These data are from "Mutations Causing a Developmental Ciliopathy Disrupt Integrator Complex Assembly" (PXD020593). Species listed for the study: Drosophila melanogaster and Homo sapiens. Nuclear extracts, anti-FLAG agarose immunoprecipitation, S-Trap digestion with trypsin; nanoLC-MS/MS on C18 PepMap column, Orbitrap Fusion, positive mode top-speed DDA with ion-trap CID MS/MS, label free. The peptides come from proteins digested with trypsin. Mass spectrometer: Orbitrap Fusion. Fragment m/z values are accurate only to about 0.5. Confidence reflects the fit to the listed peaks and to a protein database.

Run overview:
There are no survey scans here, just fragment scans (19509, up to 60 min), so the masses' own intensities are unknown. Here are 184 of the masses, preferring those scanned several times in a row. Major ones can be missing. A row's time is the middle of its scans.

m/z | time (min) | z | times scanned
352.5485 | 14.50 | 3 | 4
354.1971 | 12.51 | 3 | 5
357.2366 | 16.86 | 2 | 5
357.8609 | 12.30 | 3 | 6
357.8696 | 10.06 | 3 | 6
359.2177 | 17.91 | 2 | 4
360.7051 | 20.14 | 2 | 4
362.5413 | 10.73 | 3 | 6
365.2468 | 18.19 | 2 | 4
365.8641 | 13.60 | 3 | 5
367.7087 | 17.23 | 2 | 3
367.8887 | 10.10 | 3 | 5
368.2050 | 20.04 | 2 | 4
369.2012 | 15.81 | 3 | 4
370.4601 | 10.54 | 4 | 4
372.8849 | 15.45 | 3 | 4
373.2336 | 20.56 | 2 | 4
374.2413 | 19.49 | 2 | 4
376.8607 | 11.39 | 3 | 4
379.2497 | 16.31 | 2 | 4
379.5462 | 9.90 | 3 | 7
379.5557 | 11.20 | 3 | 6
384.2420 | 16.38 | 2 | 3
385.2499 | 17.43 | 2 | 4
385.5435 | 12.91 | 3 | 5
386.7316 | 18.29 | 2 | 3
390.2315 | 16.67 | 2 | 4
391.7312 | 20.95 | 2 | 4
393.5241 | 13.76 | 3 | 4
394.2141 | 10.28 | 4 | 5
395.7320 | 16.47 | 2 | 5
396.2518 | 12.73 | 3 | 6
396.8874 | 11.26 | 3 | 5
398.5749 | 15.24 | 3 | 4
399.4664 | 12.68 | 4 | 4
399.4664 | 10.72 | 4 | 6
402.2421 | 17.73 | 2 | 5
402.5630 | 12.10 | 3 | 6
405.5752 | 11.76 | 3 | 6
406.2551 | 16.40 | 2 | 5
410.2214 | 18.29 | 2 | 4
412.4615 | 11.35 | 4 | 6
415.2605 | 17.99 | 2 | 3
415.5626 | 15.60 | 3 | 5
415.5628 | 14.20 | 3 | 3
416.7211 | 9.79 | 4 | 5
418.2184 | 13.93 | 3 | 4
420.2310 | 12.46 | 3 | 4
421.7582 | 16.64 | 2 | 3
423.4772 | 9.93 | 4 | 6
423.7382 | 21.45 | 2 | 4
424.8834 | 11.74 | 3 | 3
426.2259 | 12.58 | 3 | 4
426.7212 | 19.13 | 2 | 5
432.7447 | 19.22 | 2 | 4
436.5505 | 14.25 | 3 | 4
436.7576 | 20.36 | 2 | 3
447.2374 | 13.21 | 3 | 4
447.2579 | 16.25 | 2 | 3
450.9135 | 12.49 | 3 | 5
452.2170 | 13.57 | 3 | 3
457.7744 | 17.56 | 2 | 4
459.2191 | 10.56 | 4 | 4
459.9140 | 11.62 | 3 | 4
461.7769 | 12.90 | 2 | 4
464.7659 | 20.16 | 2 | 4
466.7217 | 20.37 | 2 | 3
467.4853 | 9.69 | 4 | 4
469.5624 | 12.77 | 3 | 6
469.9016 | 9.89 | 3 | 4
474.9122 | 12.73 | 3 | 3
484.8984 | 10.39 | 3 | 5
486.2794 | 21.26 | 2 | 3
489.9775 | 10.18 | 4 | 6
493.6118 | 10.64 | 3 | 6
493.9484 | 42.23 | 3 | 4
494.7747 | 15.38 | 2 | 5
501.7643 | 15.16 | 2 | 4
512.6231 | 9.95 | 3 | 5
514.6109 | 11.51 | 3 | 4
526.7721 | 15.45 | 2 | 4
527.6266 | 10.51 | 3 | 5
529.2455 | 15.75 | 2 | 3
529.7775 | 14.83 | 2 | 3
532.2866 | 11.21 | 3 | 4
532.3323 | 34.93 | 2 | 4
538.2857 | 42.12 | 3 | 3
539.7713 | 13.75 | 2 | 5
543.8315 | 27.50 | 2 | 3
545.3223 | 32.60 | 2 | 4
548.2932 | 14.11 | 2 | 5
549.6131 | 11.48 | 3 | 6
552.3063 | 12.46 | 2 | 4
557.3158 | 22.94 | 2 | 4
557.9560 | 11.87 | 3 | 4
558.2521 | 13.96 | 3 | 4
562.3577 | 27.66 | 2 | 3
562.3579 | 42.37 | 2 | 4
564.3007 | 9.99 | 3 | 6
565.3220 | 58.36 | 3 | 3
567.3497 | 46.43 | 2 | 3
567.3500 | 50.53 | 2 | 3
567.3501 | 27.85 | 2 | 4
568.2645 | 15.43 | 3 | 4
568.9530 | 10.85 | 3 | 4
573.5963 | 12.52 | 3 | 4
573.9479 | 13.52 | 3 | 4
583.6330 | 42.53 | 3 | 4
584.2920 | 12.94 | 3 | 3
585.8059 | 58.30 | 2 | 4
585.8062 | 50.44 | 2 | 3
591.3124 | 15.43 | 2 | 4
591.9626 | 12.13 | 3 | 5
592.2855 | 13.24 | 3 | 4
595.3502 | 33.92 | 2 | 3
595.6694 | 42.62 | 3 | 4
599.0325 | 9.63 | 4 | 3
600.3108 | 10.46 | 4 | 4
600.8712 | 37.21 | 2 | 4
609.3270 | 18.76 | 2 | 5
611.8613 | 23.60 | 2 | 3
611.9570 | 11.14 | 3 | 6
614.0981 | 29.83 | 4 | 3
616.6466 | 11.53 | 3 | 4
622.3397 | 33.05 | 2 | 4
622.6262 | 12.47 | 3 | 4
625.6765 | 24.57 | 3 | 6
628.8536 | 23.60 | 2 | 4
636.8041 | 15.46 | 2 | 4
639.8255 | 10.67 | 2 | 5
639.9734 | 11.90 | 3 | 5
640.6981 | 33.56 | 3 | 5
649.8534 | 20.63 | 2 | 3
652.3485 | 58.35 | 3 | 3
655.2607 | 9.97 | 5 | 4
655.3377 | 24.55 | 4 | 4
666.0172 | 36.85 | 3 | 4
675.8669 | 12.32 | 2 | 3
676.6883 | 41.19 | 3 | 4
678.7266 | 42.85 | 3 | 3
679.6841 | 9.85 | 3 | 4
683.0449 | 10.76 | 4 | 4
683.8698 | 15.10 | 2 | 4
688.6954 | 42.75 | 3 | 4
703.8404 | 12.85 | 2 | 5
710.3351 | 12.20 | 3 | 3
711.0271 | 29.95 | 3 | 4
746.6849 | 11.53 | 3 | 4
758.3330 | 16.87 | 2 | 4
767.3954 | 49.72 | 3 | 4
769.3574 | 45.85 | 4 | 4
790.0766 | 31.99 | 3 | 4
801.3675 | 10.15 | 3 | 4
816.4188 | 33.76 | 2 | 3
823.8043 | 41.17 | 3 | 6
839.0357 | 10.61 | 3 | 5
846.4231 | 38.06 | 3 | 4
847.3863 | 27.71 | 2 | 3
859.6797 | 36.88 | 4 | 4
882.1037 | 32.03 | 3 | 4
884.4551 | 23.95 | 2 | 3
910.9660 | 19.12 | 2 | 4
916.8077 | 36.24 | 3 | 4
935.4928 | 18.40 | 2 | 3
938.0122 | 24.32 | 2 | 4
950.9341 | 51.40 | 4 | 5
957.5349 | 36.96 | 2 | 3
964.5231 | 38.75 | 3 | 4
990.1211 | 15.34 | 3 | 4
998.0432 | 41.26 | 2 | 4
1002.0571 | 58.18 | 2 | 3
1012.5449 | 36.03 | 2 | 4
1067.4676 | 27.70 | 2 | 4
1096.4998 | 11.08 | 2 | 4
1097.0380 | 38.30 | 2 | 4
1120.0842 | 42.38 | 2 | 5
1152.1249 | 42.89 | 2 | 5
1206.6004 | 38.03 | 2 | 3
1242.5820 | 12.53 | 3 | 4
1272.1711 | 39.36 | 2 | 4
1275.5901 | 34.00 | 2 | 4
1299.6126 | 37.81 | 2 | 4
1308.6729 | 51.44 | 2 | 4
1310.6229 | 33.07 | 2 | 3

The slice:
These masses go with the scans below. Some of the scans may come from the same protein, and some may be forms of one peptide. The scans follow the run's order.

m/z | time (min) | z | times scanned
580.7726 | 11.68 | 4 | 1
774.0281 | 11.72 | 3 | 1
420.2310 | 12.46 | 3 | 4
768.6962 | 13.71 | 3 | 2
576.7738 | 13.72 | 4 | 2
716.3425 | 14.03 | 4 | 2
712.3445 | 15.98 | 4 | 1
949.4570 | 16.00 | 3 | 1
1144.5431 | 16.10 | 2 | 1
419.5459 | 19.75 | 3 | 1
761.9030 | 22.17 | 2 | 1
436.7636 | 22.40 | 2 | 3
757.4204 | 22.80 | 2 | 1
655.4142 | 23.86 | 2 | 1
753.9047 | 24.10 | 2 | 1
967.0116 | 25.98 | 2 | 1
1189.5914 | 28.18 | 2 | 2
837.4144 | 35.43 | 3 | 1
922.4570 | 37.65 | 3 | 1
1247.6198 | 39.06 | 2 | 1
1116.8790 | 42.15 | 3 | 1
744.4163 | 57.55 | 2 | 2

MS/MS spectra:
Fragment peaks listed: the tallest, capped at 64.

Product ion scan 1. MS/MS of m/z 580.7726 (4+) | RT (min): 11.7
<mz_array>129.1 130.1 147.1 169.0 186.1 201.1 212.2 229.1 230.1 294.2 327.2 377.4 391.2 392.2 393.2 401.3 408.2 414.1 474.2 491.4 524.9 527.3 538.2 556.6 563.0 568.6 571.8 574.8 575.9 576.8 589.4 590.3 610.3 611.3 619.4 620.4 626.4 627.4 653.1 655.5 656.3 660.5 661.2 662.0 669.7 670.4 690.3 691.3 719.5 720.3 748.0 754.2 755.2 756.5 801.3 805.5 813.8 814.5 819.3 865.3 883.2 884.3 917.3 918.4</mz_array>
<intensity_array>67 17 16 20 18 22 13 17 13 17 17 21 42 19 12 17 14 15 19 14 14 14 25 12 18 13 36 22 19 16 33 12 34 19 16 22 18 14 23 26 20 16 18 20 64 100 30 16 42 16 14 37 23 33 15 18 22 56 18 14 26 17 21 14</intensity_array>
Ion assignments: 129.1: y(1)-H2O+ | 147.1: y(1)+ | 186.1: b(2)+ | 294.2: y(2)+ | 327.2: y(5)++ | 391.2: y(3)+ | 538.2: y(4)+ | 571.8: b(10)++ | 620.4: b(11)++ | 653.1: y(5)+ | 669.7: b(12)++ | 719.5: b(13)++ | 754.2: y(6)+ | 755.2: y(6)+ isotope | 865.3: y(7)-H2O+ | 883.2: y(7)+ | 884.3: y(7)+ isotope | 917.3: b(8)+ | 918.4: b(8)+ isotope
Sequence: ANTKDEEEKPPVVETDM[Oxidation]PM[Oxidation]K
P(correct): 0.99
From: Integrator complex subunit 4 (IntS4, Q9W3E1, Drosophila melanogaster)

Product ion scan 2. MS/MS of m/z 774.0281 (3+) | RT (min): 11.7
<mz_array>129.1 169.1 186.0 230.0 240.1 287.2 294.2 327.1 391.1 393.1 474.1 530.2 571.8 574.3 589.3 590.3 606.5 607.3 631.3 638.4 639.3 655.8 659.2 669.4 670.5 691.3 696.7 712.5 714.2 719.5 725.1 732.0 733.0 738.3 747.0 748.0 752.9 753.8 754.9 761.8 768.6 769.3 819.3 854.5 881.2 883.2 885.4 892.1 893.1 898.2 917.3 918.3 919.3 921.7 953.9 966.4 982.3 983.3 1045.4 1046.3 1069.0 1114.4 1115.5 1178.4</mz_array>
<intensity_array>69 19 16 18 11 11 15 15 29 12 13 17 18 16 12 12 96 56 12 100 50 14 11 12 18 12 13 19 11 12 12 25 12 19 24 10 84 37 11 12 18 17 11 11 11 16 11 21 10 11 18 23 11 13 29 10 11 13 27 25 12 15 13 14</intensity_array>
The same neutral mass as scan 1, at another charge and at about the same time. The peaks in common include that scan's b(2)+, b(8)+, b(10)++, b(13)++, y(2)+, y(3)+, y(5)++ and y(7)+.
Ion assignments: 129.1: y(1)-H2O+ | 169.1: b(2)-NH3+ | 186.0: b(2)+ | 287.2: b(3)+ | 294.2: y(2)+ | 327.1: y(5)++ | 391.1: y(3)+ | 530.2: b(5)+ | 571.8: b(10)++ | 638.4: y(11)++ | 659.2: b(6)+ | 712.5: y(18)+++ | 719.5: b(13)++ | 883.2: y(7)+ | 892.1: b(16)++ | 917.3: b(8)+ | 953.9: y(16)++ | 982.3: y(8)+ | 1045.4: b(9)+ | 1178.4: y(10)+
Sequence: ANTKDEEEKPPVVETDM[Oxidation]PM[Oxidation]K
P(correct): 0.99
From: Integrator complex subunit 4 (IntS4, Q9W3E1, Drosophila melanogaster)

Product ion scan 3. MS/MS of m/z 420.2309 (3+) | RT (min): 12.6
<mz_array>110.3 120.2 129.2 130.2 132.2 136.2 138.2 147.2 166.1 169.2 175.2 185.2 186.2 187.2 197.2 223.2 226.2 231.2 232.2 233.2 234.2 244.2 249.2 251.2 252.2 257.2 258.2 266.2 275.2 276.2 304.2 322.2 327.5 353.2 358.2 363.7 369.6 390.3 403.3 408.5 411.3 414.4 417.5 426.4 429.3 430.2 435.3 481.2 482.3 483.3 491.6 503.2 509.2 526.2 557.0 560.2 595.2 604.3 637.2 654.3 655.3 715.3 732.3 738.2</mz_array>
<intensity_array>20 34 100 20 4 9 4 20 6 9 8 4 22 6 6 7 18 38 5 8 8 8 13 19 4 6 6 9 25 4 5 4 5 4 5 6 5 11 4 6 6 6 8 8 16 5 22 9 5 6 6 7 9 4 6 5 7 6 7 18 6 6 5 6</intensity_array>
Ion assignments: 110.3: imm H | 120.2: imm F | 129.2: y(1)-H2O+ | 147.2: y(1)+ | 249.2: a(2)+ | 275.2: y(2)+ | 390.3: y(3)+ or b(3)+ | 435.3: y(7)++ or b(7)++ | 503.2: y(4)+ | 509.2: b(4)-H2O+ | 604.3: y(5)+
Sequence: EFLHQTLDKK
P(correct): 0.99
From: Integrator complex subunit 4 (IntS4, Q9W3E1, Drosophila melanogaster)

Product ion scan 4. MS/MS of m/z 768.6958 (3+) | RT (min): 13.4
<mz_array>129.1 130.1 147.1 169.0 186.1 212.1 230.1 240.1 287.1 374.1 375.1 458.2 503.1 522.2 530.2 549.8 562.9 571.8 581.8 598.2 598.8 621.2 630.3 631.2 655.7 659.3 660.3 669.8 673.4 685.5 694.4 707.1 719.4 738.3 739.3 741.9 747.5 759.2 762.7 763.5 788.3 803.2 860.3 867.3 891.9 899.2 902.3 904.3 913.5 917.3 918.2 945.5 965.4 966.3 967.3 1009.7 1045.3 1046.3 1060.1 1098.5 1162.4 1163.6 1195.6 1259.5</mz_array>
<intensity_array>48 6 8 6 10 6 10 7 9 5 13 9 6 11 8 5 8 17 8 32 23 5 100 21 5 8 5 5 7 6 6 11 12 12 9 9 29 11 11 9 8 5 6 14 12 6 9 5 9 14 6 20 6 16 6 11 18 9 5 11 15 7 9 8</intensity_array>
Relative to scan 1, this peptide measures about 16.00 Da lighter. Recurring here: that scan's b(2)+, b(8)+, b(10)++, b(12)++, b(13)++ and y(1)+. Shifted by that mass: that scan's y(3)+ to 375.1, y(4)+ to 522.2, y(6)+ to 738.3, y(7)+ to 867.3.
Ion assignments: 129.1: y(1)-H2O+ | 147.1: y(1)+ | 169.0: b(2)-NH3+ | 186.1: b(2)+ | 287.1: b(3)+ | 375.1: y(3)+ | 522.2: y(4)+ | 530.2: b(5)+ | 562.9: b(10)-H2O++ | 571.8: b(10)++ | 581.8: y(10)++ | 621.2: y(11)-H2O++ | 630.3: y(11)++ | 659.3: b(6)+ | 669.8: b(12)++ | 673.4: y(17)+++ | 685.5: y(12)-H2O++ | 694.4: y(12)++ | 707.1: y(18)+++ | 719.4: b(13)++ | 738.3: y(6)+ | 759.2: y(13)++ | 762.7: parent-H2O+++ | 788.3: b(7)+ | 867.3: y(7)+ | 891.9: b(16)++ | 917.3: b(8)+ | 918.2: b(8)+ isotope | 945.5: y(16)++ | 965.4: b(17)++ | 966.3: y(8)+ | 967.3: y(8)+ isotope | 1009.7: y(17)++ | 1045.3: b(9)+ | 1046.3: b(9)+ isotope | 1060.1: y(18)++ | 1162.4: y(10)+ | 1163.6: y(10)+ isotope | 1259.5: y(11)+
Sequence: ANTKDEEEKPPVVETDM[Oxidation]PMK
P(correct): 0.98
From: Integrator complex subunit 4 (IntS4, Q9W3E1, Drosophila melanogaster)

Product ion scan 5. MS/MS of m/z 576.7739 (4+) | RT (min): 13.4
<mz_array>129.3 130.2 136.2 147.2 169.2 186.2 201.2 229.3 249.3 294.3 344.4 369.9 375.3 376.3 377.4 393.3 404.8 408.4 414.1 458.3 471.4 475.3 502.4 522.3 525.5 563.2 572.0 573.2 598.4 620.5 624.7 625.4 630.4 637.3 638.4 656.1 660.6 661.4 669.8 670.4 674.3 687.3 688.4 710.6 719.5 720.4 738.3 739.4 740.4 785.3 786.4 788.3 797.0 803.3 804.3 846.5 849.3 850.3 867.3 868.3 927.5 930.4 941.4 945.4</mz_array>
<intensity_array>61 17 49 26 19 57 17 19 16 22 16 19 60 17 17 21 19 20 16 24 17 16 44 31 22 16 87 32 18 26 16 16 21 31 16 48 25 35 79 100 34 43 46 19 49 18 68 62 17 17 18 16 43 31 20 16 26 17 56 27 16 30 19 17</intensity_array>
The same neutral mass as scan 4, at another charge and at about the same time. Shared peaks include that scan's b(13)++, y(1)+, y(3)+, y(4)+, y(6)+, y(7)+, y(11)++ and y(16)++.
Ion assignments: 147.2: y(1)+ | 169.2: b(2)-NH3+ | 186.2: b(2)+ | 369.9: y(6)++ | 375.3: y(3)+ | 376.3: y(3)+ isotope | 414.1: b(11)+++ | 522.3: y(4)+ | 572.0: b(10)++ | 620.5: b(11)++ | 630.4: y(11)++ | 637.3: y(5)+ | 638.4: y(5)+ isotope | 669.8: b(12)++ | 710.6: b(13)-H2O++ | 719.5: b(13)++ | 738.3: y(6)+ | 788.3: b(7)+ | 867.3: y(7)+ | 868.3: y(7)+ isotope | 945.4: y(16)++
Sequence: ANTKDEEEKPPVVETDM[Oxidation]PMK
P(correct): 0.75
Alternatives: ANTKDEEEKPPVVETDMPM[Oxidation]K, 0.25
From: Integrator complex subunit 4 (IntS4, Q9W3E1, Drosophila melanogaster)

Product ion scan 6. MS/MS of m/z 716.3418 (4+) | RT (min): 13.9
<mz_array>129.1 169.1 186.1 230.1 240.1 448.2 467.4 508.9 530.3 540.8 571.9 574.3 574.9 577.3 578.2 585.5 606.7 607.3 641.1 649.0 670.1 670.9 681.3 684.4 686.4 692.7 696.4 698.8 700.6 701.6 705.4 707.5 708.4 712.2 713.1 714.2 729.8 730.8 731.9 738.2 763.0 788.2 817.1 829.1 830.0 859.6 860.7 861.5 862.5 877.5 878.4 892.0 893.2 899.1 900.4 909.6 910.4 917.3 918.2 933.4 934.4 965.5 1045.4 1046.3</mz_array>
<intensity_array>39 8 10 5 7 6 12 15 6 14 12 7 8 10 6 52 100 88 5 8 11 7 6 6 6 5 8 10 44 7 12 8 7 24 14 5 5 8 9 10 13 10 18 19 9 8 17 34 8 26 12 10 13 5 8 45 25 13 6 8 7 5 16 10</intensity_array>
Against scan 2, the neutral mass is about 542.28 Da heavier. Recurring here: scan 2's b(2)+, b(5)+, b(8)+, b(9)+, b(10)++ and b(16)++. Shifted by that mass, divided by the ion's charge: that scan's y(3)+ to 933.4 (y(8)+ here), y(11)++ to 909.6 (y(16)++ here), y(18)+++ to 893.2 (y(23)+++ here).
Ion assignments: 169.1: b(2)-NH3+ | 186.1: b(2)+ | 448.2: y(4)+ | 467.4: y(8)++ | 508.9: y(13)+++ | 530.3: b(5)+ | 540.8: y(9)++ | 571.9: b(10)++ | 577.3: y(5)+ | 606.7: y(16)+++ | 641.1: b(6)-H2O+ | 670.1: b(12)++ | 705.4: y(6)+ | 763.0: y(13)++ | 788.2: b(7)+ | 859.6: y(22)+++ | 860.7: y(15)++ | 892.0: b(16)++ | 893.2: y(23)+++ | 900.4: y(16)-H2O++ or b(8)-NH3+ | 909.6: y(16)++ | 917.3: b(8)+ | 918.2: b(8)+ isotope | 933.4: y(8)+ | 965.5: b(17)++ | 1045.4: b(9)+ | 1046.3: b(9)+ isotope
Sequence: ANTKDEEEKPPVVETDM[Oxidation]PMKESVSR
P(correct): 0.95
From: Integrator complex subunit 4 (IntS4, Q9W3E1, Drosophila melanogaster)

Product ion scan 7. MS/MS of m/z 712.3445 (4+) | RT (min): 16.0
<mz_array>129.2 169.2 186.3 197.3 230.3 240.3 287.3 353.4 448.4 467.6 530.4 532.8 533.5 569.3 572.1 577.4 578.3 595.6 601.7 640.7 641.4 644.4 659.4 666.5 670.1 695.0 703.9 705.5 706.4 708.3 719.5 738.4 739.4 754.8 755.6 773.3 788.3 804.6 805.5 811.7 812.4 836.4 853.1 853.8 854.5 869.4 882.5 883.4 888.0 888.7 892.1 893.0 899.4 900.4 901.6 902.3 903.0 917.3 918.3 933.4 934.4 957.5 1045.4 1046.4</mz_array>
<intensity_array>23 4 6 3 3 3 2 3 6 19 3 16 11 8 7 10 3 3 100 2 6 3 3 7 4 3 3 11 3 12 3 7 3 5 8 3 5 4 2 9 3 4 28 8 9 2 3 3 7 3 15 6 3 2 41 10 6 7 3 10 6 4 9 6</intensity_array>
Relative to scan 6, this peptide measures about 15.99 Da lighter. Shared peaks include scan 6's b(7)+, b(8)+, b(9)+, b(16)++, y(5)+, y(8)+ and y(8)++. Shifted by that mass, divided by the ion's charge: that scan's y(9)++ to 532.8, y(13)++ to 754.8, y(15)++ to 853.1, y(16)++ to 901.6, y(16)+++ to 601.7.
Ion assignments: 467.6: y(8)++ | 532.8: y(9)++ | 577.4: y(5)+ | 578.3: y(5)+ isotope | 601.7: y(16)+++ | 640.7: y(11)++ | 659.4: b(6)+ | 705.5: y(12)++ | 754.8: y(13)++ | 788.3: b(7)+ | 811.7: y(21)+++ | 836.4: y(7)+ | 853.1: y(15)++ | 892.1: b(16)++ | 899.4: b(8)-H2O+ | 901.6: y(16)++ | 917.3: b(8)+ | 918.3: b(8)+ isotope | 933.4: y(8)+ | 934.4: y(8)+ isotope | 1045.4: b(9)+
Sequence: ANTKDEEEKPPVVETDMPMKESVSR
P(correct): 0.99
From: Integrator complex subunit 4 (IntS4, Q9W3E1, Drosophila melanogaster)

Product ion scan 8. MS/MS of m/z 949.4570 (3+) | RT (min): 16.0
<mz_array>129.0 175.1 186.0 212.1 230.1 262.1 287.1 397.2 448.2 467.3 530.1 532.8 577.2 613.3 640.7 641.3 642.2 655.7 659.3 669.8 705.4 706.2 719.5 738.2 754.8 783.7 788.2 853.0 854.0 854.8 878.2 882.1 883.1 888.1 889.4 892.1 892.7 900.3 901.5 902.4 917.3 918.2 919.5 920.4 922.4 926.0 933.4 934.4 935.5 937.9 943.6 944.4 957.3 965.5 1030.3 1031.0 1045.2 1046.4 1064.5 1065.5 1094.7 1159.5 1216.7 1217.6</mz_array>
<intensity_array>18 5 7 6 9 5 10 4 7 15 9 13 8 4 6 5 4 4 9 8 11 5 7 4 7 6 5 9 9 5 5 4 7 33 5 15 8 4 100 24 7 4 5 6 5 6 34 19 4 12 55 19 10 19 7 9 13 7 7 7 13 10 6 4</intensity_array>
The same neutral mass as scan 7, at another charge and at about the same time. Recurring here: scan 7's b(16)++, y(5)+, y(8)+, y(8)++, y(9)++, y(13)++, y(15)++ and y(16)++.
Ion assignments: 175.1: y(1)+ | 186.0: b(2)+ | 262.1: y(2)+ | 287.1: b(3)+ | 397.2: b(4)-H2O+ | 448.2: y(4)+ | 467.3: y(8)++ | 530.1: b(5)+ | 532.8: y(9)++ | 577.2: y(5)+ | 659.3: b(6)+ | 669.8: b(12)++ | 705.4: y(6)+ or y(12)++ | 719.5: b(13)++ | 754.8: y(13)++ | 788.2: b(7)+ | 853.0: y(15)++ | 854.0: y(22)+++ | 888.1: y(23)+++ | 889.4: a(8)+ | 892.1: b(16)++ | 900.3: b(8)-NH3+ | 901.5: y(16)++ | 917.3: b(8)+ | 918.2: b(8)+ isotope | 933.4: y(8)+ | 934.4: y(8)+ isotope | 943.6: parent-H2O+++ | 957.3: b(17)++ | 965.5: y(17)++ | 1030.3: y(18)++ | 1045.2: b(9)+ | 1064.5: y(9)+ | 1094.7: y(19)++ | 1159.5: y(20)++ | 1216.7: y(21)++
Sequence: ANTKDEEEKPPVVETDMPMKESVSR
P(correct): 0.99
From: Integrator complex subunit 4 (IntS4, Q9W3E1, Drosophila melanogaster)

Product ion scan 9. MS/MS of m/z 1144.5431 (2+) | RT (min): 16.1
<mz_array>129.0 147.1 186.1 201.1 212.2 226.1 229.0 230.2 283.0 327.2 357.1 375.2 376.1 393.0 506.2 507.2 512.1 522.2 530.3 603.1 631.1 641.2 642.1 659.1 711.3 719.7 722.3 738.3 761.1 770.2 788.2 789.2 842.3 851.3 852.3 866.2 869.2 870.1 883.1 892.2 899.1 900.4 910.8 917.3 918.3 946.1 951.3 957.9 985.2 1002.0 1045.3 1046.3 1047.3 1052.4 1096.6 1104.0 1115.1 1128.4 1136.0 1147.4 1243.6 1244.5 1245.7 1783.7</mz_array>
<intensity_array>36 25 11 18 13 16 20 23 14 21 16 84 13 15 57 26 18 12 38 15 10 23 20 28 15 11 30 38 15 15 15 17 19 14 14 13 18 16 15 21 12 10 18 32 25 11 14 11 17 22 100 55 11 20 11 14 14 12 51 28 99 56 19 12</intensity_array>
Relative to scan 4, this peptide measures about 15.99 Da lighter. The peaks in common include scan 4's b(2)+, b(5)+, b(6)+, b(7)+, b(8)+, b(9)+, y(1)+ and y(3)+. Moved by the same mass: scan 4's y(4)+ to 506.2, y(6)+ to 722.3, y(7)+ to 851.3, y(11)+ to 1243.6.
Ion assignments: 129.0: y(1)-H2O+ | 147.1: y(1)+ | 186.1: b(2)+ | 357.1: y(3)-H2O+ | 375.2: y(3)+ | 376.1: y(3)+ isotope | 506.2: y(4)+ | 507.2: y(4)+ isotope | 512.1: b(5)-H2O+ | 530.3: b(5)+ | 603.1: y(5)-H2O+ | 631.1: a(6)+ | 641.2: b(6)-H2O+ | 659.1: b(6)+ | 722.3: y(6)+ | 770.2: b(7)-H2O+ | 788.2: b(7)+ | 851.3: y(7)+ | 900.4: b(8)-NH3+ | 917.3: b(8)+ | 1045.3: b(9)+ | 1046.3: b(9)+ isotope | 1243.6: y(11)+ | 1244.5: y(11)+ isotope
Sequence: ANTKDEEEKPPVVETDMPMK
P(correct): 0.99
From: Integrator complex subunit 4 (IntS4, Q9W3E1, Drosophila melanogaster)

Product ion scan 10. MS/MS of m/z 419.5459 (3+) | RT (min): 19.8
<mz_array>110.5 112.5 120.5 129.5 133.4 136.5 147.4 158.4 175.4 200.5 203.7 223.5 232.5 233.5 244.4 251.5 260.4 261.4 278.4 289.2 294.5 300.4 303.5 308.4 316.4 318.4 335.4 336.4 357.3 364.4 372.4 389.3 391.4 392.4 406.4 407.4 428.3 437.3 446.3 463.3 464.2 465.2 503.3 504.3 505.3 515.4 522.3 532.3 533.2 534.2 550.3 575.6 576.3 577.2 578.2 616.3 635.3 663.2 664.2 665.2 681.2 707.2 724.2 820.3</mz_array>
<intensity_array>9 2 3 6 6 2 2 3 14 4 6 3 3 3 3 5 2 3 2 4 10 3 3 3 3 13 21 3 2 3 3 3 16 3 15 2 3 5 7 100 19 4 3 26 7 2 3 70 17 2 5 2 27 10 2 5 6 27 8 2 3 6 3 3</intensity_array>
Ion assignments: 175.4: y(1)+ | 335.4: y(2)+ | 406.4: y(3)+ | 407.4: y(3)+ isotope | 437.3: b(4)+ | 463.3: y(4)+ | 464.2: y(4)+ isotope | 532.3: b(5)-H2O+ | 533.2: b(5)-H2O+ isotope | 550.3: b(5)+ | 576.3: y(5)+ | 577.2: y(5)+ isotope | 663.2: b(6)-H2O+ | 664.2: b(6)-H2O+ isotope
Sequence: EGLHLMLGAC[Carbamidomethyl]R
P(correct): 0.99
From: Integrator complex subunit 4 (IntS4, Q9W3E1, Drosophila melanogaster)

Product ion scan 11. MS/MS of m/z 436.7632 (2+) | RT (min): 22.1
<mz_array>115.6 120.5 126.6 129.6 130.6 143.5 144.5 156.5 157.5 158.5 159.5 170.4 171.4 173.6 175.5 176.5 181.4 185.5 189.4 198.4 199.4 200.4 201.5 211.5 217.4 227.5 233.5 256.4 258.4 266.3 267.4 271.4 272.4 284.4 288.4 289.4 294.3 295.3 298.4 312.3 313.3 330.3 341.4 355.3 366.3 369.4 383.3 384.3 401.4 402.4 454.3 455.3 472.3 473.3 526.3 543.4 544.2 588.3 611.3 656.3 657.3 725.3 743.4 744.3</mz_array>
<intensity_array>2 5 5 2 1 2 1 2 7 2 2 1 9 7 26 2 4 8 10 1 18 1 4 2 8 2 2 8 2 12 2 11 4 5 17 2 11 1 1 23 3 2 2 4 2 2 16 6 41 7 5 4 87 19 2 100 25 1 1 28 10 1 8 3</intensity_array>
Ion assignments: 175.5: y(1)+ | 271.4: y(2)-NH3+ | 288.4: y(2)+ | 312.3: b(3)-H2O+ | 383.3: b(4)-H2O+ or y(3)-H2O+ | 401.4: y(3)+ | 402.4: y(3)+ isotope | 472.3: y(4)+ or b(5)+ | 526.3: y(5)-NH3+ | 543.4: y(5)+ | 544.2: y(5)+ isotope | 656.3: y(6)+ | 657.3: y(6)+ isotope | 743.4: y(7)+ | 744.3: y(7)+ isotope
Sequence: ESLAALIR
P(correct): 0.99
From: Integrator complex subunit 4 (IntS4, Q9W3E1, Drosophila melanogaster)

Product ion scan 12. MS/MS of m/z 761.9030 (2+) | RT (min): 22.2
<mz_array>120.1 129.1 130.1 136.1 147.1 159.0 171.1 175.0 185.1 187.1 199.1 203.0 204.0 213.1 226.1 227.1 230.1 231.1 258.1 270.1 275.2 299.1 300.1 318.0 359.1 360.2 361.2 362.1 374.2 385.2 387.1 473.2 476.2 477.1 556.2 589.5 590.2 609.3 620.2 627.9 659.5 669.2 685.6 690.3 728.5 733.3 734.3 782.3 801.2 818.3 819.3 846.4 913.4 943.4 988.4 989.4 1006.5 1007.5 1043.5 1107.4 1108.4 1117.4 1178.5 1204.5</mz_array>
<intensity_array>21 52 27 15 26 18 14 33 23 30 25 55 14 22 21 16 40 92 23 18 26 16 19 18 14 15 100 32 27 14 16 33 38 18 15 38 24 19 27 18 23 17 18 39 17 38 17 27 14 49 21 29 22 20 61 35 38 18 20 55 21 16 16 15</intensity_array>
Ion assignments: 129.1: y(1)-H2O+ | 147.1: y(1)+ | 159.0: a(2)+ | 187.1: b(2)+ | 258.1: y(2)-NH3+ | 270.1: b(3)-H2O+ | 275.2: y(2)+ | 374.2: y(3)+ | 473.2: y(4)+ | 620.2: y(5)+ | 733.3: y(6)+ | 734.3: y(6)+ isotope | 846.4: y(7)+ | 1006.5: y(8)+ | 1007.5: y(8)+ isotope | 1107.4: y(9)+ | 1108.4: y(9)+ isotope
Sequence: VSTQTC[Carbamidomethyl]LLM[Oxidation]VVQK
P(correct): 0.99
From: Integrator complex subunit 4 (IntS4, Q9W3E1, Drosophila melanogaster)

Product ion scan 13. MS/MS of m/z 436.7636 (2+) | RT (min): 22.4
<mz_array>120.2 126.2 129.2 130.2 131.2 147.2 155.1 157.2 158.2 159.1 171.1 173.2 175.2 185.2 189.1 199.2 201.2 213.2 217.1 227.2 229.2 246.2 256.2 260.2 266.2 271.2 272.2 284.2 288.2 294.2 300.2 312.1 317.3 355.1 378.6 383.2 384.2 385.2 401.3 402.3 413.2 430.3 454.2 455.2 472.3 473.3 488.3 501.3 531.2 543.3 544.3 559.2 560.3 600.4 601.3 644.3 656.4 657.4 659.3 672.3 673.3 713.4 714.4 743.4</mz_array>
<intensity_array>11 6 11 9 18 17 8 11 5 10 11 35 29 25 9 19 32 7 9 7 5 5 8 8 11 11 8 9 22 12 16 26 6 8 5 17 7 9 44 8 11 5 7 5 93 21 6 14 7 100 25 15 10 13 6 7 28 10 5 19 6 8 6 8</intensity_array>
Same precursor as scan 11 and at about the same time. Shared peaks include that scan's y(1)+, y(2)+, y(3)+, y(5)+ and y(6)+.
Ion assignments: 175.2: y(1)+ | 189.1: a(2)+ | 199.2: b(2)-H2O+ | 217.1: b(2)+ | 271.2: y(2)-NH3+ | 288.2: y(2)+ | 312.1: b(3)-H2O+ | 383.2: b(4)-H2O+ or y(3)-H2O+ | 401.3: y(3)+ | 402.3: y(3)+ isotope | 454.2: b(5)-H2O+ | 472.3: y(4)+ | 473.3: y(4)+ isotope | 543.3: y(5)+ | 544.3: y(5)+ isotope | 656.4: y(6)+ | 657.4: y(6)+ isotope
Sequence: ESLAALIR
P(correct): 0.99
From: Integrator complex subunit 4 (IntS4, Q9W3E1, Drosophila melanogaster)

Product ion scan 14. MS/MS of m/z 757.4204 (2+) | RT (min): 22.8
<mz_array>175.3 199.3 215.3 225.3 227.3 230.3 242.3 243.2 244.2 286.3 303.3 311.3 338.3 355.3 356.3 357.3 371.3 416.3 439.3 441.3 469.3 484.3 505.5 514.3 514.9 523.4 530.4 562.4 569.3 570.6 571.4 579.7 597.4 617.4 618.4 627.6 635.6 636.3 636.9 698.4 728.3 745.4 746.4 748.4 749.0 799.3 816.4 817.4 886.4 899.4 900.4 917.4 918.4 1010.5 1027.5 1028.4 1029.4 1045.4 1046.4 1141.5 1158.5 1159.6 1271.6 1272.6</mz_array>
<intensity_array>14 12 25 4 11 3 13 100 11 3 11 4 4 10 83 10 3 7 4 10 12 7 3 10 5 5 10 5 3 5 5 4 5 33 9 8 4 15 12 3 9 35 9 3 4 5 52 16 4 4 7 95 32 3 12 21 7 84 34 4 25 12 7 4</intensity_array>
Ion assignments: 175.3: y(1)+ | 215.3: a(2)+ | 225.3: b(2)-H2O+ | 243.2: b(2)+ | 286.3: y(2)-NH3+ | 303.3: y(2)+ | 338.3: b(3)-H2O+ | 356.3: b(3)+ | 357.3: b(3)+ isotope | 416.3: y(3)+ | 441.3: a(4)+ | 469.3: b(4)+ | 514.3: y(9)-H2O++ | 523.4: y(9)++ | 530.4: y(4)+ | 569.3: a(5)+ | 597.4: b(5)+ | 617.4: y(5)+ | 618.4: y(5)+ isotope | 627.6: y(11)-H2O++ | 636.3: y(11)++ | 698.4: b(6)+ | 728.3: y(6)-NH3+ | 745.4: y(6)+ | 746.4: y(6)+ isotope | 748.4: parent-H2O++ | 799.3: y(7)-NH3+ | 816.4: y(7)+ | 817.4: y(7)+ isotope | 899.4: y(8)-H2O+ | 900.4: y(8)-NH3+ | 917.4: y(8)+ | 918.4: y(8)+ isotope | 1027.5: y(9)-H2O+ | 1028.4: y(9)-NH3+ | 1029.4: y(9)-NH3+ isotope | 1045.4: y(9)+ | 1046.4: y(9)+ isotope | 1141.5: y(10)-NH3+ | 1158.5: y(10)+ | 1159.6: y(10)+ isotope | 1271.6: y(11)+ | 1272.6: y(11)+ isotope
Sequence: LELLQTAQSNLQR
P(correct): 0.99
From: Integrator complex subunit 4 (IntS4, Q9W3E1, Drosophila melanogaster)

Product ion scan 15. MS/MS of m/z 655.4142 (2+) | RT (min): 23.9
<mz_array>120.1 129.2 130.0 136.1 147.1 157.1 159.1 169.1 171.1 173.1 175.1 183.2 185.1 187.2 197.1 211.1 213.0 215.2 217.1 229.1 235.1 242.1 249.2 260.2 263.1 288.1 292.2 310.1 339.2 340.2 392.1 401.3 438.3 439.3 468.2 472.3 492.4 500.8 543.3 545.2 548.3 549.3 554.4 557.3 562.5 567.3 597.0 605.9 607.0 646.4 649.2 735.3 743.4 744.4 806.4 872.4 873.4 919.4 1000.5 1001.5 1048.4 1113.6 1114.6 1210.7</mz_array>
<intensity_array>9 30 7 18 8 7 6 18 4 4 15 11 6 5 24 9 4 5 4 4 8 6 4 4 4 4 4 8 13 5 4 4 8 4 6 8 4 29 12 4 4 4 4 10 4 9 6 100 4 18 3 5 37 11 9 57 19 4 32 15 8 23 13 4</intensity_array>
Relative to scan 13, this peptide measures about 437.30 Da heavier. Shared peaks include scan 13's y(1)+, y(2)+, y(3)+, y(4)+ and y(5)+.
Ion assignments: 157.1: y(1)-H2O+ | 169.1: a(2)+ | 175.1: y(1)+ | 197.1: b(2)+ | 288.1: y(2)+ | 292.2: b(3)-H2O+ | 310.1: b(3)+ | 401.3: y(3)+ | 438.3: b(4)+ | 472.3: y(4)+ | 500.8: y(9)++ | 543.3: y(5)+ | 549.3: b(5)-H2O+ | 557.3: y(10)++ | 567.3: b(5)+ | 605.9: y(11)++ | 646.4: parent-H2O++ | 743.4: y(7)+ | 744.4: y(7)+ isotope | 872.4: y(8)+ | 873.4: y(8)+ isotope | 1000.5: y(9)+ | 1001.5: y(9)+ isotope | 1113.6: y(10)+ | 1114.6: y(10)+ isotope | 1210.7: y(11)+
Sequence: VPLKESLAALIR
P(correct): 0.99
From: Integrator complex subunit 4 (IntS4, Q9W3E1, Drosophila melanogaster)

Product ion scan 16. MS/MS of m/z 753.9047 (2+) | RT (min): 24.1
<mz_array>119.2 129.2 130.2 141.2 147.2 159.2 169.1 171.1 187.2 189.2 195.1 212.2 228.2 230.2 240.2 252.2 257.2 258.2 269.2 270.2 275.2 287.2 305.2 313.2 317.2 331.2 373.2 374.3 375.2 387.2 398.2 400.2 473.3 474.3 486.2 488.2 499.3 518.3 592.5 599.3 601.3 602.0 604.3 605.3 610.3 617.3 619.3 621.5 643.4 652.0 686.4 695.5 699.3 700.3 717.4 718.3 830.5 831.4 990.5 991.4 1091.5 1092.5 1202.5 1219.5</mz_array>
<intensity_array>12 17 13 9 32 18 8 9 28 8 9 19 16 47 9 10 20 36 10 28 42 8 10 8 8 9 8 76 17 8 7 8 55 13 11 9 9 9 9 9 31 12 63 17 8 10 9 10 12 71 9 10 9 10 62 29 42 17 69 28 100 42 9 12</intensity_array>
Against scan 12, this peptide measures about 16.00 Da lighter. Shared peaks include that scan's b(2)+, y(1)+, y(2)+, y(3)+ and y(4)+. Shifted by that mass: that scan's y(5)+ to 604.3, y(6)+ to 717.4, y(7)+ to 830.5, y(8)+ to 990.5, y(9)+ to 1091.5.
Ion assignments: 147.2: y(1)+ | 159.2: a(2)+ | 169.1: b(2)-H2O+ | 187.2: b(2)+ | 257.2: y(2)-H2O+ | 258.2: y(2)-NH3+ | 270.2: b(3)-H2O+ | 275.2: y(2)+ | 374.3: y(3)+ | 375.2: y(3)+ isotope | 398.2: b(4)-H2O+ | 473.3: y(4)+ | 474.3: y(4)+ isotope | 499.3: b(5)-H2O+ | 604.3: y(5)+ | 605.3: y(5)+ isotope | 610.3: y(10)++ | 717.4: y(6)+ | 718.3: y(6)+ isotope | 830.5: y(7)+ | 831.4: y(7)+ isotope | 990.5: y(8)+ | 991.4: y(8)+ isotope | 1091.5: y(9)+ | 1092.5: y(9)+ isotope | 1202.5: y(10)-NH3+ | 1219.5: y(10)+
Sequence: VSTQTC[Carbamidomethyl]LLMVVQK
P(correct): 0.99
From: Integrator complex subunit 4 (IntS4, Q9W3E1, Drosophila melanogaster)

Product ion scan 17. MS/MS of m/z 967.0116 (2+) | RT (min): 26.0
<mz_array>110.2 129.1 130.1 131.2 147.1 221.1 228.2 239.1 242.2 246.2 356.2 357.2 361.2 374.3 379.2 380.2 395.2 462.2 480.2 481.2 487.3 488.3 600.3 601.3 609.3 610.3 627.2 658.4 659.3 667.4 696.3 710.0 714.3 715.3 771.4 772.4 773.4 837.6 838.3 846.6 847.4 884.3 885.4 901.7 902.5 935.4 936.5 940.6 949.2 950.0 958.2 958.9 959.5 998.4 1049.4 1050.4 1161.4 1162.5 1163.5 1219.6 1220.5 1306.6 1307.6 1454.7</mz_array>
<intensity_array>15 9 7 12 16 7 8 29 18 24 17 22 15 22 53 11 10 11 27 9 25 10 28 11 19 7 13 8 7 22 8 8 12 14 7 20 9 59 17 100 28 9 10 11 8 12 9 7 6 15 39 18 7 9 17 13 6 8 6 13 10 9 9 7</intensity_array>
Ion assignments: 129.1: y(1)-H2O+ | 147.1: y(1)+ | 228.2: y(2)-H2O+ | 242.2: b(2)+ | 246.2: y(2)+ | 356.2: y(3)-H2O+ | 357.2: y(3)-NH3+ | 361.2: b(3)-H2O+ | 374.3: y(3)+ | 379.2: b(3)+ | 380.2: b(3)+ isotope | 462.2: b(4)-H2O+ | 480.2: b(4)+ | 481.2: b(4)+ isotope | 487.3: y(4)+ | 488.3: y(4)+ isotope | 600.3: y(5)+ | 601.3: y(5)+ isotope | 609.3: b(5)-H2O+ | 627.2: b(5)+ | 658.4: b(12)-H2O++ | 667.4: b(12)++ | 696.3: b(6)-H2O+ | 714.3: b(6)+ | 771.4: b(7)+ | 772.4: y(7)+ | 773.4: y(7)+ isotope | 837.6: y(15)-H2O++ | 846.6: y(15)++ | 884.3: b(8)+ | 935.4: y(8)+ | 958.2: parent-H2O++ | 998.4: b(9)+ | 1049.4: y(9)+ | 1050.4: y(9)+ isotope | 1161.4: b(10)+ | 1162.5: y(10)+ | 1163.5: y(10)+ isotope | 1219.6: y(11)+ | 1220.5: y(11)+ isotope | 1306.6: y(12)+ | 1307.6: y(12)+ isotope
Sequence: LQHTFSGLNYGDILQVK
P(correct): 0.99
From: Integrator complex subunit 4 (IntS4, Q9W3E1, Drosophila melanogaster)

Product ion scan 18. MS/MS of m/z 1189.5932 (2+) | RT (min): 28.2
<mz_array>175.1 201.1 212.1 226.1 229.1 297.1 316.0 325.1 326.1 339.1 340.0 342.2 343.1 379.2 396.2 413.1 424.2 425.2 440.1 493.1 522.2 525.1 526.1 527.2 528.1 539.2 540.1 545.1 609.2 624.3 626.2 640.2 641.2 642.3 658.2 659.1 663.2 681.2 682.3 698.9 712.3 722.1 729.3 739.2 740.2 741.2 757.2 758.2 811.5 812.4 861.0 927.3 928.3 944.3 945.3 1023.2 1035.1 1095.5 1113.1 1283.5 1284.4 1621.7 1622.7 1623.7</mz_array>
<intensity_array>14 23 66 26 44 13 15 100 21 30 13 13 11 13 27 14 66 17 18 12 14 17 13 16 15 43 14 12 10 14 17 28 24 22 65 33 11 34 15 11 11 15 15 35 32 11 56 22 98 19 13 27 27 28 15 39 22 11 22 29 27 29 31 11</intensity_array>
Ion assignments: 175.1: y(1)+ | 316.0: b(3)-H2O+ | 396.2: y(3)-NH3+ | 413.1: y(3)+ | 527.2: b(5)-H2O+ | 545.1: b(5)+ | 624.3: y(6)-H2O+ | 640.2: b(6)-H2O+ | 642.3: y(6)+ | 658.2: b(6)+ | 659.1: b(6)+ isotope | 698.9: y(14)++ | 712.3: y(7)-NH3+ | 729.3: y(7)+ | 739.2: b(7)-H2O+ | 757.2: b(7)+ | 758.2: b(7)+ isotope | 811.5: y(16)++ | 861.0: y(17)++ | 927.3: y(10)-NH3+ | 944.3: y(10)+ | 945.3: y(10)+ isotope | 1023.2: y(20)++ | 1095.5: b(10)+ | 1283.5: y(13)+ | 1284.4: y(13)+ isotope | 1621.7: y(16)+ | 1622.7: y(16)+ isotope
Sequence: DSMPNLVPQLPIEGASSASATHR
P(correct): 0.99
From: Integrator complex subunit 4 (IntS4, Q9W3E1, Drosophila melanogaster)

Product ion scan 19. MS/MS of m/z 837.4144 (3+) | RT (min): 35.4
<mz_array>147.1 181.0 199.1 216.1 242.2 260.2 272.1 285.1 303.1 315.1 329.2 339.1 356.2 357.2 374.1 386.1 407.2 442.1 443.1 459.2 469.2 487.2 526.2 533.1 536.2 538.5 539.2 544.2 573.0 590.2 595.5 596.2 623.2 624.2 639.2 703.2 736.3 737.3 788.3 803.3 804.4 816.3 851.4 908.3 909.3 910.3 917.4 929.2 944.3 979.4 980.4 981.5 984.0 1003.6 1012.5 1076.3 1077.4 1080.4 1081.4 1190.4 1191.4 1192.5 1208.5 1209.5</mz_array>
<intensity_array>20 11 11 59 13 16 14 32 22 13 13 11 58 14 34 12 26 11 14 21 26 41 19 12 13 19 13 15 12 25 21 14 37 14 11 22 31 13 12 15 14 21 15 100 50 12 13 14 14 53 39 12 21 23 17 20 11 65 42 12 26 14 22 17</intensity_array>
Ion assignments: 147.1: y(1)+ | 216.1: b(2)+ | 260.2: y(2)+ | 285.1: b(3)-H2O+ | 303.1: b(3)+ | 356.2: b(4)-H2O+ | 357.2: b(4)-H2O+ isotope | 374.1: b(4)+ | 407.2: y(3)+ | 469.2: b(5)-H2O+ | 487.2: b(5)+ | 526.2: b(6)-H2O+ | 536.2: y(4)+ | 544.2: b(6)+ | 595.5: b(11)++ | 623.2: y(5)+ | 736.3: y(6)+ | 737.3: y(6)+ isotope | 851.4: y(7)+ | 908.3: y(8)+ | 909.3: y(8)+ isotope | 929.2: b(9)+ | 944.3: b(18)++ | 979.4: y(9)+ | 980.4: y(9)+ isotope | 984.0: y(17)++ | 1012.5: y(18)++ | 1076.3: b(10)+ | 1077.4: b(10)+ isotope | 1080.4: y(10)+ | 1081.4: y(10)+ isotope | 1208.5: y(11)+ | 1209.5: y(11)+ isotope
Sequence: SQSALGPC[Carbamidomethyl]QM[Oxidation]LLQTAGDISEFIK
P(correct): 0.99
From: Integrator complex subunit 4 (IntS4, Q9W3E1, Drosophila melanogaster)

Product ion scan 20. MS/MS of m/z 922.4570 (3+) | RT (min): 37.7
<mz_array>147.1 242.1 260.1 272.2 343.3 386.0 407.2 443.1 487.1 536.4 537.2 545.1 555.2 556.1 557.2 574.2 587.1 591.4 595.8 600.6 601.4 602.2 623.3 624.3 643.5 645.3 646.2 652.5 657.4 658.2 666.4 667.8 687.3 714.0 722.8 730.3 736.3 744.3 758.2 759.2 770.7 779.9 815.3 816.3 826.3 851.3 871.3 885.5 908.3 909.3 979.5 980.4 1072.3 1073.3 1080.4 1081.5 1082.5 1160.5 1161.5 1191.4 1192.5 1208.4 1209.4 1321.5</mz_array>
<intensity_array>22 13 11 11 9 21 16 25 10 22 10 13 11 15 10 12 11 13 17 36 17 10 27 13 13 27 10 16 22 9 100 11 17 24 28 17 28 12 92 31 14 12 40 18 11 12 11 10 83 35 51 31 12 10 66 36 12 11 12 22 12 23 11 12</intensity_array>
Compared with scan 19, this peptide measures about 255.13 Da heavier. The peaks in common include scan 19's y(3)+, y(5)+, y(6)+, y(7)+, y(8)+, y(9)+, y(10)+ and y(11)+. Shifted by that mass, divided by the ion's charge: scan 19's b(11)++ to 722.8 (b(13)++ here).
Ion assignments: 147.1: y(1)+ | 242.1: y(2)-H2O+ | 260.1: y(2)+ | 272.2: b(2)+ | 407.2: y(3)+ | 487.1: b(4)+ | 556.1: b(5)-H2O+ | 574.2: b(5)+ | 600.6: b(11)++ | 623.3: y(5)+ | 624.3: y(5)+ isotope | 645.3: b(6)+ | 646.2: b(6)+ isotope | 657.4: b(12)-H2O++ | 666.4: b(12)++ | 722.8: b(13)++ | 730.3: a(7)+ | 736.3: y(6)+ | 758.2: b(7)+ | 759.2: b(7)+ isotope | 815.3: b(8)+ | 816.3: b(8)+ isotope | 851.3: y(7)+ | 908.3: y(8)+ | 909.3: y(8)+ isotope | 979.5: y(9)+ | 980.4: y(9)+ isotope | 1072.3: b(10)+ or b(20)++ | 1080.4: y(10)+ | 1081.5: y(10)+ isotope | 1208.4: y(11)+ | 1209.4: y(11)+ isotope | 1321.5: y(12)+
Sequence: DRSQSALGPC[Carbamidomethyl]QMLLQTAGDISEFIK
P(correct): 0.99
From: Integrator complex subunit 4 (IntS4, Q9W3E1, Drosophila melanogaster)

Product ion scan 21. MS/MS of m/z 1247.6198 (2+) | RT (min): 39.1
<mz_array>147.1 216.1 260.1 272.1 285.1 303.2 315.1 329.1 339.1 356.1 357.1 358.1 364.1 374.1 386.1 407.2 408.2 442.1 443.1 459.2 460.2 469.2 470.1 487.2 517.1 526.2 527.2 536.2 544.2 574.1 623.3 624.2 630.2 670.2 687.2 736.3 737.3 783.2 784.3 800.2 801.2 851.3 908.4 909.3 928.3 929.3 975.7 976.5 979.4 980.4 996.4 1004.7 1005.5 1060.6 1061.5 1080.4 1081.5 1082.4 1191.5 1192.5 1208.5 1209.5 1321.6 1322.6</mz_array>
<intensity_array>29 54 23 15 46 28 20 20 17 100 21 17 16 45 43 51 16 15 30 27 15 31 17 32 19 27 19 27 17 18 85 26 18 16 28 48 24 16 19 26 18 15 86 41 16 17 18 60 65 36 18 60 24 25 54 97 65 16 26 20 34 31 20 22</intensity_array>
Relative to scan 19, the neutral mass is about 16.00 Da lighter. Recurring here: that scan's y(4)+, y(5)+, y(6)+, y(7)+, y(8)+, y(9)+, y(10)+ and y(11)+. Moved by the same mass, divided by the ion's charge: scan 19's b(10)+ to 1060.6, y(18)++ to 1004.7.
Ion assignments: 147.1: y(1)+ | 216.1: b(2)+ | 260.1: y(2)+ | 285.1: b(3)-H2O+ | 303.2: b(3)+ | 356.1: b(4)-H2O+ | 374.1: b(4)+ | 407.2: y(3)+ | 408.2: y(3)+ isotope | 459.2: a(5)+ | 469.2: b(5)-H2O+ | 487.2: b(5)+ | 526.2: b(6)-H2O+ | 536.2: y(4)+ | 544.2: b(6)+ | 623.3: y(5)+ | 736.3: y(6)+ | 737.3: y(6)+ isotope | 783.2: b(8)-H2O+ | 784.3: b(8)-NH3+ | 851.3: y(7)+ | 908.4: y(8)+ | 909.3: y(8)+ isotope | 929.3: b(9)+ | 979.4: y(9)+ | 980.4: y(9)+ isotope | 1004.7: y(18)++ | 1060.6: b(10)+ | 1061.5: y(19)++ | 1080.4: y(10)+ | 1081.5: y(10)+ isotope | 1191.5: y(11)-NH3+ | 1192.5: y(11)-NH3+ isotope | 1208.5: y(11)+ | 1209.5: y(11)+ isotope | 1321.6: y(12)+
Sequence: SQSALGPC[Carbamidomethyl]QMLLQTAGDISEFIK
P(correct): 0.99
From: Integrator complex subunit 4 (IntS4, Q9W3E1, Drosophila melanogaster)

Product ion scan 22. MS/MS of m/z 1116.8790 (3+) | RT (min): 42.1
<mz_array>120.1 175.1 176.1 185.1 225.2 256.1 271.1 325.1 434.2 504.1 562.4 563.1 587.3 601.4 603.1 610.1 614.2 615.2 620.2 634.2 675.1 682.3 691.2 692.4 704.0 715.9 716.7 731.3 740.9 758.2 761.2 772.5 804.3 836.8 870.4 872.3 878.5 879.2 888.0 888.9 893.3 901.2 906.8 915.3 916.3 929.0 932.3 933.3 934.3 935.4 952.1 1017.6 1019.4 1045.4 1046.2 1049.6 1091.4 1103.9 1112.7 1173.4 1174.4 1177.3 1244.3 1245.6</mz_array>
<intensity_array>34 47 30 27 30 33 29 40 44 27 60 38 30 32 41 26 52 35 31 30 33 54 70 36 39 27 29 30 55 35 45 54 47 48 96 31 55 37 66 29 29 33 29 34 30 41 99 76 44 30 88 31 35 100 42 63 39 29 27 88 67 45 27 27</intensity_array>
Ion assignments: 120.1: imm F | 175.1: y(1)+ | 434.2: y(3)+ | 562.4: y(4)+ | 587.3: y(9)++ | 614.2: b(7)+ | 691.2: y(5)+ | 715.9: b(14)++ | 761.2: b(8)+ | 772.5: b(15)++ | 804.3: y(6)+ | 836.8: b(16)++ | 878.5: b(17)-H2O++ | 932.3: y(7)+ | 1017.6: b(19)++ | 1045.4: y(8)+ | 1046.2: y(8)+ isotope | 1173.4: y(9)+ | 1174.4: y(9)+ isotope | 1244.3: y(10)+
Sequence: LGSIDAGM[Oxidation]YGTSNFLETFLAAQIQIEQMQR
P(correct): 0.90
From: Integrator complex subunit 4 (IntS4, Q9W3E1, Drosophila melanogaster)

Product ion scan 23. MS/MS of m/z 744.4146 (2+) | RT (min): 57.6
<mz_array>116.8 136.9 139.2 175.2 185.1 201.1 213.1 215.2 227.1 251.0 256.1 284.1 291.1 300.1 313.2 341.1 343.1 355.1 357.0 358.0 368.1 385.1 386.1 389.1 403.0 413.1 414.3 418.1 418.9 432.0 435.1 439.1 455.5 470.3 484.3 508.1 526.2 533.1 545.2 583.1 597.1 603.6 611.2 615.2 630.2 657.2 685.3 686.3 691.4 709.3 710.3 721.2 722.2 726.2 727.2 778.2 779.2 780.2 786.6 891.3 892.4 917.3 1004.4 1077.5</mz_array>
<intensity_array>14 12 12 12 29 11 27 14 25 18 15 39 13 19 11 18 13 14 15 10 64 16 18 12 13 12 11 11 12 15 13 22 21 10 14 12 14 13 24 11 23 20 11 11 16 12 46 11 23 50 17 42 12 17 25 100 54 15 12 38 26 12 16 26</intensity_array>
Ion assignments: 175.2: y(1)+ | 185.1: a(2)+ | 213.1: b(2)+ | 256.1: a(3)+ | 284.1: b(3)+ | 343.1: y(3)-H2O+ | 355.1: b(4)+ | 432.0: y(4)+ | 484.3: b(5)+ | 533.1: y(5)+ | 597.1: b(6)+ | 721.2: y(7)+ | 722.2: y(7)+ isotope | 778.2: y(8)+ | 779.2: y(8)+ isotope | 891.3: y(9)+ | 892.4: y(9)+ isotope | 1004.4: y(10)+
Sequence: VLAAELLGGMTAVSR
P(correct): 0.99
From: Integrator complex subunit 4 (IntS4, Q9W3E1, Drosophila melanogaster)

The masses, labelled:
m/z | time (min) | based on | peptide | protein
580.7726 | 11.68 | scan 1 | ANTKDEEEKPPVVETDM[Oxidation]PM[Oxidation]K | IntS4
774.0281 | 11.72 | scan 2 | ANTKDEEEKPPVVETDM[Oxidation]PM[Oxidation]K | IntS4
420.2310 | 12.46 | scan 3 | EFLHQTLDKK | IntS4
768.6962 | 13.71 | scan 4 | ANTKDEEEKPPVVETDM[Oxidation]PMK | IntS4
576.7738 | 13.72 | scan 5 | ANTKDEEEKPPVVETDM[Oxidation]PMK (site uncertain) | IntS4
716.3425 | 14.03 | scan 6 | ANTKDEEEKPPVVETDM[Oxidation]PMKESVSR | IntS4
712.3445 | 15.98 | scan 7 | ANTKDEEEKPPVVETDMPMKESVSR | IntS4
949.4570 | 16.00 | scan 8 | ANTKDEEEKPPVVETDMPMKESVSR | IntS4
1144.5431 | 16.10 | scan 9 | ANTKDEEEKPPVVETDMPMK | IntS4
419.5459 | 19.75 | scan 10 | EGLHLMLGAC[Carbamidomethyl]R | IntS4
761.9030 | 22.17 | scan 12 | VSTQTC[Carbamidomethyl]LLM[Oxidation]VVQK | IntS4
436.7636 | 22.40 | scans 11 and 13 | ESLAALIR | IntS4
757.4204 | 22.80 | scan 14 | LELLQTAQSNLQR | IntS4
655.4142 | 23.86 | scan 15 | VPLKESLAALIR | IntS4
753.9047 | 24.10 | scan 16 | VSTQTC[Carbamidomethyl]LLMVVQK | IntS4
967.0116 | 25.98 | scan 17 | LQHTFSGLNYGDILQVK | IntS4
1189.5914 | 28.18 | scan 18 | DSMPNLVPQLPIEGASSASATHR | IntS4
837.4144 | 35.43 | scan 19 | SQSALGPC[Carbamidomethyl]QM[Oxidation]LLQTAGDISEFIK | IntS4
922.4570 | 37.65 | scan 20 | DRSQSALGPC[Carbamidomethyl]QMLLQTAGDISEFIK | IntS4
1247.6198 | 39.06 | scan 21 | SQSALGPC[Carbamidomethyl]QMLLQTAGDISEFIK | IntS4
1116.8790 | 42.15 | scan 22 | LGSIDAGM[Oxidation]YGTSNFLETFLAAQIQIEQMQR | IntS4
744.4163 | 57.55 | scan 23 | VLAAELLGGMTAVSR | IntS4

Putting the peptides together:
- Scans 1, 2, 3, 4, 5, 6, 7, 8, 9, 10, 11, 12, 13, 14, 15, 16, 17, 18, 19, 20, 21, 22 and 23: 14 peptides of Integrator complex subunit 4 (IntS4, Q9W3E1, Drosophila melanogaster). These scans cover residues 357-381, 522-545, 635-657, 690-732, 741-752, 757-773 and 790-839 of its 1022 residues.